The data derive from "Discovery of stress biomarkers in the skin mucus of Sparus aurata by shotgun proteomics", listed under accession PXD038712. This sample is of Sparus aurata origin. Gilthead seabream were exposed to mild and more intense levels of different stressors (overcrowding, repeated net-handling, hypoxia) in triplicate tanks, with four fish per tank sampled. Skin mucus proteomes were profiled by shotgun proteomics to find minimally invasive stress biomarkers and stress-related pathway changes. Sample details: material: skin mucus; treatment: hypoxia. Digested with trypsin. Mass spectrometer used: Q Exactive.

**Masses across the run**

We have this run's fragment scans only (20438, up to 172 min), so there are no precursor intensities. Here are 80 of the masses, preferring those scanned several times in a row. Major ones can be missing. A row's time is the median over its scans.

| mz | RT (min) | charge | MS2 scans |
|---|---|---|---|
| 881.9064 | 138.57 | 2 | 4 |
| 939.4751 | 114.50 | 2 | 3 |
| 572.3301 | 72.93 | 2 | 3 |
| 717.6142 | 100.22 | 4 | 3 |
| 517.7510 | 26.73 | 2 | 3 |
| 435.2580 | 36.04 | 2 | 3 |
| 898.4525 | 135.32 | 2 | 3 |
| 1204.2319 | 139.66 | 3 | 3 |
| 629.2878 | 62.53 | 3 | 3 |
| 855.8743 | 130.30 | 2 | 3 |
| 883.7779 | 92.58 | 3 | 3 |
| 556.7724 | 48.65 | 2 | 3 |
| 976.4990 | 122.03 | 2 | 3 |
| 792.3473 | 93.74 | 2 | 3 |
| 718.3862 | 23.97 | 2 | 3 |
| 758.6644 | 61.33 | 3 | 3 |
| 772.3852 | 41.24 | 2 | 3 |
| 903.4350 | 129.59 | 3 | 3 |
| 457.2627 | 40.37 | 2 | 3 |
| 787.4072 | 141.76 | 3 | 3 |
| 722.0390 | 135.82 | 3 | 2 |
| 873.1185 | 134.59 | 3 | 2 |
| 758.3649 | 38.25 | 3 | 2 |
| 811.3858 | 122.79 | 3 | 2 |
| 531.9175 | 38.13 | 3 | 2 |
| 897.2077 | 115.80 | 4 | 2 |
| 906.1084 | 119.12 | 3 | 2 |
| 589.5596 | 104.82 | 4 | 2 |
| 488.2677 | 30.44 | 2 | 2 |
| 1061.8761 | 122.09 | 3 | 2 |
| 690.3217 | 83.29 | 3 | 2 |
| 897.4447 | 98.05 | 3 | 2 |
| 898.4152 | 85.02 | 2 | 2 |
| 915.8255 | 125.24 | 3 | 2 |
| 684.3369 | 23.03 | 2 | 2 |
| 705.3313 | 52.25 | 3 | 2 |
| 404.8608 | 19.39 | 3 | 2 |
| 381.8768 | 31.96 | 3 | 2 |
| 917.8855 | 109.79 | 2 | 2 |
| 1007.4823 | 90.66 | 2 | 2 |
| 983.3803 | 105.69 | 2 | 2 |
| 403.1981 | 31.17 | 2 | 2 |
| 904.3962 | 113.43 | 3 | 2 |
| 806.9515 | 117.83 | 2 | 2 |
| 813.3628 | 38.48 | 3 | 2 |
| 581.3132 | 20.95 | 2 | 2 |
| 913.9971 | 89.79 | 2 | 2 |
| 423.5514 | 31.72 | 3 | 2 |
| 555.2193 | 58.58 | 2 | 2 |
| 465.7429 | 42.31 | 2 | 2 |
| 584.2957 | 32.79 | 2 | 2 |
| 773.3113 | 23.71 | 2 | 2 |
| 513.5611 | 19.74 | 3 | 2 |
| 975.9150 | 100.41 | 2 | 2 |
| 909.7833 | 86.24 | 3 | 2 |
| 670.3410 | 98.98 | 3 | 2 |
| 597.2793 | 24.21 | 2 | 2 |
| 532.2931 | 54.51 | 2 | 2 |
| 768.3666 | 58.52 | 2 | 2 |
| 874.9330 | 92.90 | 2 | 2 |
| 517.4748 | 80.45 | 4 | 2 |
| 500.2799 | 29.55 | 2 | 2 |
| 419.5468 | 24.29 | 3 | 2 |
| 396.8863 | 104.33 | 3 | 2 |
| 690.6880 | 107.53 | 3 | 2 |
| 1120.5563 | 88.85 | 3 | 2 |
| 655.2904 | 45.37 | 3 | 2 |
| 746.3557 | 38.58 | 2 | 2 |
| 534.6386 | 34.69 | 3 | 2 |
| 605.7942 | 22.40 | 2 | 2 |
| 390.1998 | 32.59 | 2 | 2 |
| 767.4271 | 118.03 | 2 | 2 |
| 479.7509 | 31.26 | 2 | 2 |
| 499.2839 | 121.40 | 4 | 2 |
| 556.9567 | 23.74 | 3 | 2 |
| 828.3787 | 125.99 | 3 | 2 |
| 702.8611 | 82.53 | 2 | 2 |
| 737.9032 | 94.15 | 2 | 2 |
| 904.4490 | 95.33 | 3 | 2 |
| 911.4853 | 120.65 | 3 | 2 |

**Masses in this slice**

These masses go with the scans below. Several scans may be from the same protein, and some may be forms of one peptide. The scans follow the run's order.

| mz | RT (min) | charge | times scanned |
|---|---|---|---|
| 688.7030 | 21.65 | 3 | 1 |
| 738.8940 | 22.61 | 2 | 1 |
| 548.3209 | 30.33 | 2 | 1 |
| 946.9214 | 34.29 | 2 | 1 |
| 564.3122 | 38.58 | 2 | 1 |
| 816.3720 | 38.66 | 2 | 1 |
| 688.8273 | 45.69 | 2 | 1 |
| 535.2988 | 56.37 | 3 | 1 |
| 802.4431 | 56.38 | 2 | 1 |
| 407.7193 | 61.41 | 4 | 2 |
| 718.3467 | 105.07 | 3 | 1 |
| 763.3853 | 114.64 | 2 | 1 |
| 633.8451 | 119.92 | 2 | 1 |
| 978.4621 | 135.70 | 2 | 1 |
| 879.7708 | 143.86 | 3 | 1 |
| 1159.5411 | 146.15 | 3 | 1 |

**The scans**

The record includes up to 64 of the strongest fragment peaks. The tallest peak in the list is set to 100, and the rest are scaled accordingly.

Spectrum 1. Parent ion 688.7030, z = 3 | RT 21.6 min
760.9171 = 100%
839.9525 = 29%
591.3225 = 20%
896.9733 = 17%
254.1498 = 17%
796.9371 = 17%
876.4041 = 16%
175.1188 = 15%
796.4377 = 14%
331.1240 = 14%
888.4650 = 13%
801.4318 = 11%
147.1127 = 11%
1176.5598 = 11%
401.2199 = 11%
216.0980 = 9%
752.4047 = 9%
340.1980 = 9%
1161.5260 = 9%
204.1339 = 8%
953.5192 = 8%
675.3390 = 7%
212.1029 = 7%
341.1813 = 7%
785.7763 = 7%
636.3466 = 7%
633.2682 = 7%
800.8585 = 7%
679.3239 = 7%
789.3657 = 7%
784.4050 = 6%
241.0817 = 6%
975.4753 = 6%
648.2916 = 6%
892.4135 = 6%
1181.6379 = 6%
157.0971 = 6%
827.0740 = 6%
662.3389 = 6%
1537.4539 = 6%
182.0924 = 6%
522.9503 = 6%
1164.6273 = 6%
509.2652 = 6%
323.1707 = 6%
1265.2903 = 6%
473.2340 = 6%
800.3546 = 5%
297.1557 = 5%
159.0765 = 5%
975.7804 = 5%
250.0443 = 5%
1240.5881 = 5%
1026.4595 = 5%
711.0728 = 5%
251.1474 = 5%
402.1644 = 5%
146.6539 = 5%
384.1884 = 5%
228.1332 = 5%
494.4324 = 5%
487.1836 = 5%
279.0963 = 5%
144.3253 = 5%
Match: ASLNSAPNKPSPVPTNTGRR (fairly confident)
Interpreted peaks: 159.0765 -> b2+, 175.1188 -> y1+, 212.1029 -> PN internal, 216.0980 -> TN internal, 228.1332 -> LN internal, 254.1498 -> b3-H2O+, 340.1980 -> PNK internal, 401.2199 -> y7++, 473.2340 -> b5+, 591.3225 -> y11++, 752.4047 -> y14-NH3++, 760.9171 -> y14++, 784.4050 -> y7-NH3+, 796.4377 -> y15++, 796.9371 -> y15++ iso1, 801.4318 -> y7+, 839.9525 -> y16++, 888.4650 -> y17-NH3++, 896.9733 -> y17++, 953.5192 -> y18++, 1181.6379 -> y11+

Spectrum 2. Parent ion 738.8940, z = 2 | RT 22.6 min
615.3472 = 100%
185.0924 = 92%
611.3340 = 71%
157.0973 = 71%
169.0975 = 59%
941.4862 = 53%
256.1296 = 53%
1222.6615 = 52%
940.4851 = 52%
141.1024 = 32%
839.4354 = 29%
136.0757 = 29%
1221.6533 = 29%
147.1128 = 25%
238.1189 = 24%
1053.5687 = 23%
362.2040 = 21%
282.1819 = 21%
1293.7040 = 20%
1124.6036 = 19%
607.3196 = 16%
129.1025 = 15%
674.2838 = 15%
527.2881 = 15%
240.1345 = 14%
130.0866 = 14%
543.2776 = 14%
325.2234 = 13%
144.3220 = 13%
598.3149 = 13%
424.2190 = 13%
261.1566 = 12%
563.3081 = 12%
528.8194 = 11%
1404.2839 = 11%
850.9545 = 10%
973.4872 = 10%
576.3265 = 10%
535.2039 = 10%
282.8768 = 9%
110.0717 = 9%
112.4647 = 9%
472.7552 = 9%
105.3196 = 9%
Match: SPAPAITSHPGVTNK (confident)
Interpreted peaks: 110.0717 -> immonium H, 129.1025 -> y1-H2O+, 130.0866 -> y1-NH3+, 141.1024 -> PA-CO internal, 147.1128 -> y1+, 157.0973 -> a2+, 169.0975 -> PA internal, 185.0924 -> b2+, 238.1189 -> b3-H2O+, 240.1345 -> APA internal, 256.1296 -> b3+, 261.1566 -> y2+, 282.1819 -> PAI internal, 362.2040 -> y3+, 424.2190 -> b5+, 527.2881 -> y10++, 598.3149 -> y6-NH3+, 607.3196 -> PAITSH internal, 611.3340 -> y12++, 615.3472 -> y6+, 839.4354 -> y8+, 940.4851 -> y9+, 941.4862 -> b10-H2O+, 1053.5687 -> y10+, 1124.6036 -> y11+, 1221.6533 -> y12+

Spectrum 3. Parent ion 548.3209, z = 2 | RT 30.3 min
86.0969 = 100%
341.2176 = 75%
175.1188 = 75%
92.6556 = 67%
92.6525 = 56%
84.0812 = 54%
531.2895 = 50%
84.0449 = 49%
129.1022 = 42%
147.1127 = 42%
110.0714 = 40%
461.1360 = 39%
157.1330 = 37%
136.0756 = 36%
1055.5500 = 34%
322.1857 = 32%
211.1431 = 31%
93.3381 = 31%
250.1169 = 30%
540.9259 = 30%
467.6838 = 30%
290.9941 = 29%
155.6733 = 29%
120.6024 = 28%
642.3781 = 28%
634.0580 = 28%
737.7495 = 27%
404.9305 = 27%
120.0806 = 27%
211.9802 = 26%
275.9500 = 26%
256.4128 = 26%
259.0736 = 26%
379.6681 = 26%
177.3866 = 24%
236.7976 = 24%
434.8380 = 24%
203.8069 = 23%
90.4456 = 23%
Match: none found

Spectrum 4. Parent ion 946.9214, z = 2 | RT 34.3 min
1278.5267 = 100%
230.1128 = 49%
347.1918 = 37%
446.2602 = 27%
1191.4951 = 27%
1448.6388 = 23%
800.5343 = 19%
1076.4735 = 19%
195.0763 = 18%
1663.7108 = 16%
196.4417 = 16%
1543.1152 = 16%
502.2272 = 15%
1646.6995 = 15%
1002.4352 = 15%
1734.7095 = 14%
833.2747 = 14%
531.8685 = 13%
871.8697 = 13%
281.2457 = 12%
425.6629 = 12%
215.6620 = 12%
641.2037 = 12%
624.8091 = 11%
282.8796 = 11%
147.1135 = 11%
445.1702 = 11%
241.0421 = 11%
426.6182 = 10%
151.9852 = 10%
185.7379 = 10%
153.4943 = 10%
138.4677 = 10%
Match: TQTNGISDDEEQEVAEK (confident)
Interpreted peaks: 147.1135 -> y1+, 230.1128 -> b2+, 347.1918 -> y3+, 446.2602 -> y4+, 502.2272 -> b5+, 1076.4735 -> y9+, 1191.4951 -> y10+, 1278.5267 -> y11+, 1448.6388 -> y13+, 1646.6995 -> y15-NH3+, 1663.7108 -> y15+

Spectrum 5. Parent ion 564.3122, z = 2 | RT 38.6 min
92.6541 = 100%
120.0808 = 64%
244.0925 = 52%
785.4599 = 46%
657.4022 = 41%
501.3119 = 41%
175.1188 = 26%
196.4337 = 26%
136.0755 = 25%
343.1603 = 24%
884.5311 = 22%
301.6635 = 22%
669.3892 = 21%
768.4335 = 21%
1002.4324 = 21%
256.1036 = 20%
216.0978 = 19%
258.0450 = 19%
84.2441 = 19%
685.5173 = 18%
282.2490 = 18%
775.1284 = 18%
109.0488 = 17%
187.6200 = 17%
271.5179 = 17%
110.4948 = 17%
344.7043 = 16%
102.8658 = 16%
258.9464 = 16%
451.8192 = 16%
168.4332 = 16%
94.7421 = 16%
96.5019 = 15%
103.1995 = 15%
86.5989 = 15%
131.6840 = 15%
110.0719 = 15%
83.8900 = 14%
Match: NEVQGVVLNR (confident)
Interpreted peaks: 175.1188 -> y1+, 216.0978 -> a2+, 244.0925 -> b2+, 343.1603 -> b3+, 501.3119 -> y4+, 657.4022 -> y6+, 768.4335 -> y7-NH3+, 785.4599 -> y7+, 884.5311 -> y8+

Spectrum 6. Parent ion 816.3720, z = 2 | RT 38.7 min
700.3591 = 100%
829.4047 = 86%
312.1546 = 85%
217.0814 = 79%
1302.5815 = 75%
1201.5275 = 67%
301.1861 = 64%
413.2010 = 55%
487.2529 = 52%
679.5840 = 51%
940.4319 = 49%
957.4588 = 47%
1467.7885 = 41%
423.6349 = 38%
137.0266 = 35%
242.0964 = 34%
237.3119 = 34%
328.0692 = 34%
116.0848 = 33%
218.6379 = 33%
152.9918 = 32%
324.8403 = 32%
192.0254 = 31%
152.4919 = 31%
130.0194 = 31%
Match: DTLTDEQEGGVGEGPK (confident)
Interpreted peaks: 217.0814 -> b2+, 301.1861 -> y3+, 312.1546 -> b3-H2O+, 413.2010 -> b4-H2O+, 487.2529 -> y5+, 700.3591 -> y8+, 829.4047 -> y9+, 940.4319 -> y10-NH3+, 957.4588 -> y10+, 1201.5275 -> y12+, 1302.5815 -> y13+

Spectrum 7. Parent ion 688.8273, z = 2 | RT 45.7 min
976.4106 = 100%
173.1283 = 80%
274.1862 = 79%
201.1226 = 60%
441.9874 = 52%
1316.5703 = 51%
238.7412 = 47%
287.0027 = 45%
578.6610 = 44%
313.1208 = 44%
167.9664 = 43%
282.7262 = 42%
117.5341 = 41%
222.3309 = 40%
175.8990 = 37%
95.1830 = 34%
Match: SLSISC[Carbamidomethyl]ENPDVR (fairly confident)
Interpreted peaks: 173.1283 -> a2+, 201.1226 -> b2+, 274.1862 -> y2+, 976.4106 -> y8+

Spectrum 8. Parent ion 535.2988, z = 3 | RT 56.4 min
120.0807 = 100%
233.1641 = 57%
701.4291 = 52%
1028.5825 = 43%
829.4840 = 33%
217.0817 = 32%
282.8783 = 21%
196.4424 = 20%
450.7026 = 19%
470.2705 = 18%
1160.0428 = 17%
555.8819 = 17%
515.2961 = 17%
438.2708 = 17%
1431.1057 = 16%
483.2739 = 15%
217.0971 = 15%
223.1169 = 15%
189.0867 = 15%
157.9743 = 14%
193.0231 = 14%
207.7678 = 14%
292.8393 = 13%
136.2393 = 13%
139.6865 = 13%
Match: LFSEVAQQGELVRK (tentative)
Interpreted peaks: 120.0807 -> immonium F, 189.0867 -> SE-CO internal, 217.0817 -> SE internal, 233.1641 -> a2+, 470.2705 -> y8-H2O++, 701.4291 -> y6+, 829.4840 -> y7+, 1028.5825 -> y9+

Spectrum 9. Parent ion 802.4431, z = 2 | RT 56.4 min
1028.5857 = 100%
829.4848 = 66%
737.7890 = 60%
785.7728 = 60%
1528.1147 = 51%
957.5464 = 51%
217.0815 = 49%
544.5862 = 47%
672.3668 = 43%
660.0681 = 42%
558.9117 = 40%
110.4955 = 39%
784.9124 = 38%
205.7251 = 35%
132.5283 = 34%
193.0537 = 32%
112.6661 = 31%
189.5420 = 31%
Match: LFSEVAQQGELVRK (fairly confident)
Interpreted peaks: 672.3668 -> y12++, 829.4848 -> y7+, 957.5464 -> y8+, 1028.5857 -> y9+

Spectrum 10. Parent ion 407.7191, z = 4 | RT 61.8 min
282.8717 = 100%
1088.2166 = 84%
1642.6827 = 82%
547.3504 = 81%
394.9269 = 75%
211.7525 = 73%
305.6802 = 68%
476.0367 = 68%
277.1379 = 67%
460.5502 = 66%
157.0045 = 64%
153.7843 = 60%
Match: VLSQTQVDFANHLR (tentative)
Interpreted peaks: 305.6802 -> y5++

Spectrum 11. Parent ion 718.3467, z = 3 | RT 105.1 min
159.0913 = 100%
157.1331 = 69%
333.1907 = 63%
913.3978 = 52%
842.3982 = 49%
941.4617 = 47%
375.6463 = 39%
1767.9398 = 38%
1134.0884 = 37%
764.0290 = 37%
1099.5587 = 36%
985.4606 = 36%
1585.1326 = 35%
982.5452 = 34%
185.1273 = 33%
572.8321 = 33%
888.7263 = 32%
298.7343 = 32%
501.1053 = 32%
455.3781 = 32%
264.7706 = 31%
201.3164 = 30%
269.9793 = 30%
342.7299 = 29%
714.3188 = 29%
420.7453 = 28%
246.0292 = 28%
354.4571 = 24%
Match: ALDEAGREVWLSNDTYWK (fairly confident)
Interpreted peaks: 157.1331 -> a2+, 159.0913 -> immonium W, 185.1273 -> b2+, 333.1907 -> y2+, 842.3982 -> b8+, 913.3978 -> y7+, 941.4617 -> b9+

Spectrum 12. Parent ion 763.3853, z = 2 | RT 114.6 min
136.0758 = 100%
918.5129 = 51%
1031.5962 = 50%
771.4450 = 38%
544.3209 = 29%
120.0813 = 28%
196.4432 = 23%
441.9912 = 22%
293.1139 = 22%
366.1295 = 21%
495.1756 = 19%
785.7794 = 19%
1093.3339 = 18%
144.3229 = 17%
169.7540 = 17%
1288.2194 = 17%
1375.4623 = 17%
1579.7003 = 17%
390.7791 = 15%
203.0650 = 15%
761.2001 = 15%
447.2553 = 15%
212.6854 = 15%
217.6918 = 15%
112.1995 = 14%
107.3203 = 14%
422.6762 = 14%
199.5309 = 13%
Match: SDYELFNIQLQR (confident)
Interpreted peaks: 120.0813 -> immonium F, 136.0758 -> immonium Y, 203.0650 -> b2+, 293.1139 -> YE internal, 366.1295 -> b3+, 495.1756 -> b4+, 544.3209 -> y4+, 771.4450 -> y6+, 918.5129 -> y7+, 1031.5962 -> y8+

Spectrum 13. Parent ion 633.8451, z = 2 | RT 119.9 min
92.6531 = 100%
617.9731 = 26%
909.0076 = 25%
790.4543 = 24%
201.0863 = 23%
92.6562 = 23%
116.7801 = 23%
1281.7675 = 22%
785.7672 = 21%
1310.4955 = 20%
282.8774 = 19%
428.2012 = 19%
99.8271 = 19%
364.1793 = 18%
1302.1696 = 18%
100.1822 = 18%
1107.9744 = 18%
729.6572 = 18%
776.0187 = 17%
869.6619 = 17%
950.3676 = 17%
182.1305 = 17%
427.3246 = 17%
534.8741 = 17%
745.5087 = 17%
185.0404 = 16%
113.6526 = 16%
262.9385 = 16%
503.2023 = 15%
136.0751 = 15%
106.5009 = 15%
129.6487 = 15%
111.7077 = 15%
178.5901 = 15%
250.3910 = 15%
Match: EALYNLFLQR (tentative)
Interpreted peaks: 136.0751 -> immonium Y, 201.0863 -> b2+, 790.4543 -> y6+

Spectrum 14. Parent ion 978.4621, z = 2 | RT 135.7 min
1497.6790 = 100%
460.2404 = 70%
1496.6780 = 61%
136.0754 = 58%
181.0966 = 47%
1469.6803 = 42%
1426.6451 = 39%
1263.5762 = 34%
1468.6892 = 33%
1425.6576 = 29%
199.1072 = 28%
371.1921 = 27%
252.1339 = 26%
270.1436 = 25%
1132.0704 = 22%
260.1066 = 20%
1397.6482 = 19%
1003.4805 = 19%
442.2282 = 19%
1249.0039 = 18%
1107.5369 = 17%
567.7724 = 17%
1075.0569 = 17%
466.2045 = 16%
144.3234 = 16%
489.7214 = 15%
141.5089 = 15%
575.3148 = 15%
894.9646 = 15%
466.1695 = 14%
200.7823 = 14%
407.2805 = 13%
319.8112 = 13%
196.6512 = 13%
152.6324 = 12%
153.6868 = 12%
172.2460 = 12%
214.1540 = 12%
Match: ENEFDRLVMQYAPTATA (fairly confident)
Interpreted peaks: 136.0754 -> immonium Y, 252.1339 -> APT-H2O internal, 270.1436 -> APT internal, 371.1921 -> PTAT internal, 442.2282 -> y5-H2O+, 460.2404 -> y5+, 567.7724 -> b9++, 1003.4805 -> b8+, 1397.6482 -> a11+, 1425.6576 -> b11+, 1468.6892 -> a12+, 1469.6803 -> a12+ iso1, 1496.6780 -> b12+, 1497.6790 -> b12+ iso1

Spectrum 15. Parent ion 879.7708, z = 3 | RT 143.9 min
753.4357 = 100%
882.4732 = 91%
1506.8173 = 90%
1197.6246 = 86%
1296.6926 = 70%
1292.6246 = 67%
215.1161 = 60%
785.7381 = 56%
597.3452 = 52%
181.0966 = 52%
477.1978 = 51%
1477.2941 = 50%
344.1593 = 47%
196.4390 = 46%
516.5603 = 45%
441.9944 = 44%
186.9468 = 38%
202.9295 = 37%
Match: IYPTYDFAC[Carbamidomethyl]PIVDSLEGVTHALR (fairly confident)
Interpreted peaks: 477.1978 -> PTYD internal, 597.3452 -> y5+, 753.4357 -> y7+, 882.4732 -> y8+, 1197.6246 -> y11+, 1296.6926 -> y12+, 1506.8173 -> y14+

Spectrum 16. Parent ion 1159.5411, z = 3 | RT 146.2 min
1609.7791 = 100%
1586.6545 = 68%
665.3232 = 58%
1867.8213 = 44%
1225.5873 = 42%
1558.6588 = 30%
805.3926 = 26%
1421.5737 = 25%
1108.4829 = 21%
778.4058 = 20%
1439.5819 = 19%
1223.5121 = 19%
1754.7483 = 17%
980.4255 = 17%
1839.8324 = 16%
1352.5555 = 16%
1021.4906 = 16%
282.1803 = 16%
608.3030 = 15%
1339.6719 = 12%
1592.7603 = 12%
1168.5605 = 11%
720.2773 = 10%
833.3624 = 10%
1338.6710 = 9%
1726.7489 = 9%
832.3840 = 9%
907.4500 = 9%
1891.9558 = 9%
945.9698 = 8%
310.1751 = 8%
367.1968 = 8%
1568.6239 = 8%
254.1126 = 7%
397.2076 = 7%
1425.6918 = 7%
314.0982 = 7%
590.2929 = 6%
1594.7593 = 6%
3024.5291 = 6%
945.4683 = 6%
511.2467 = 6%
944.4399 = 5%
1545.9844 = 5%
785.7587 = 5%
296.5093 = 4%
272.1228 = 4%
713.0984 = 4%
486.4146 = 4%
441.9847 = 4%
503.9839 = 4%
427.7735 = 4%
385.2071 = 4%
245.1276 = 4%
Match: C[Pyro-carbamidomethyl]FESGRLFQDESFPALPSSLGFNELGPNSYK (leaning)
Interpreted peaks: 245.1276 -> FP internal, 254.1126 -> PSS-H2O internal, 272.1228 -> PSS internal, 282.1803 -> PAL internal, 310.1751 -> y2+, 385.2071 -> LPSS internal, 397.2076 -> y3+, 511.2467 -> y4+, 590.2929 -> y5-H2O+, 608.3030 -> y5+, 665.3232 -> y6+, 720.2773 -> b6+, 778.4058 -> y7+, 805.3926 -> y15++, 833.3624 -> b7+, 907.4500 -> y8+, 980.4255 -> b8+, 1021.4906 -> y9+, 1108.4829 -> b9+, 1168.5605 -> y10+, 1223.5121 -> b10+, 1225.5873 -> y11+, 1338.6710 -> y12+, 1339.6719 -> y12+ iso1, 1352.5555 -> b11+, 1421.5737 -> b12-H2O+, 1425.6918 -> y13+, 1439.5819 -> b12+, 1558.6588 -> a13+, 1586.6545 -> b13+, 1592.7603 -> y15-NH3+, 1609.7791 -> y15+, 1726.7489 -> a15+, 1754.7483 -> b15+, 1839.8324 -> a16+, 1867.8213 -> b16+

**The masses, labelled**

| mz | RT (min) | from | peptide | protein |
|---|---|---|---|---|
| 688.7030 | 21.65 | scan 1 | ASLNSAPNKPSPVPTNTGRR | Oxysterol-binding protein (A0A671TYZ2) |
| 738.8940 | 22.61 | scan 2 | SPAPAITSHPGVTNK | Oxysterol-binding protein (A0A671TYZ2) |
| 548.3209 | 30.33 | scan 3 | unlabelled | - |
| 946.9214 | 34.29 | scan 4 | TQTNGISDDEEQEVAEK | USP11 |
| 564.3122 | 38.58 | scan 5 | NEVQGVVLNR | Oxysterol-binding protein (A0A671TYZ2) |
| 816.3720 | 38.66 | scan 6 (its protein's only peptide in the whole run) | DTLTDEQEGGVGEGPK | CPSF1 (rests on one peptide) |
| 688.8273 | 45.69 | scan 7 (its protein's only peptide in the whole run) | SLSISC[Carbamidomethyl]ENPDVR | Tripartite motif-containing protein 16-like (A0A671UQ04) (rests on one peptide) |
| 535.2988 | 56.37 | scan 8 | LFSEVAQQGELVRK (uncertain) | EPRS1, if the peptide is right |
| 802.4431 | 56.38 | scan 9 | LFSEVAQQGELVRK | EPRS1 |
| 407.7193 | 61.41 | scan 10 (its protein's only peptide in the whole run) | VLSQTQVDFANHLR (uncertain) | StAR, if the peptide is right (rests on one peptide) |
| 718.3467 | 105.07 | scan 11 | ALDEAGREVWLSNDTYWK | Oxysterol-binding protein (A0A671TYZ2) |
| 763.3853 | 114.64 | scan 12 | SDYELFNIQLQR | VWFD domain-containing protein (A0A671WTC0) |
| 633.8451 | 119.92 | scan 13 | EALYNLFLQR (uncertain) | USP11, if the peptide is right |
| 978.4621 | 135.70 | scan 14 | ENEFDRLVMQYAPTATA | COPE |
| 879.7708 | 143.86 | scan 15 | IYPTYDFAC[Carbamidomethyl]PIVDSLEGVTHALR | EPRS1 |
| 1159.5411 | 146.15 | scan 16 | C[Pyro-carbamidomethyl]FESGRLFQDESFPALPSSLGFNELGPNSYK (uncertain) | CAPN2, if the peptide is right |

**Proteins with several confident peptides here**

- Scans 1, 2, 5 and 11: 4 peptides of Oxysterol-binding protein (LOC115575913, A0A671TYZ2). These scans cover residues 233-247, 497-516, 738-747 and 863-880 of its 896 residues.
- Scans 9 and 15: 2 peptides of Bifunctional glutamate/proline--tRNA ligase (EPRS1, A0A671YUF6). These scans cover residues 371-393 and 1068-1081 of its 1675 residues. Scan 8 may belong here too.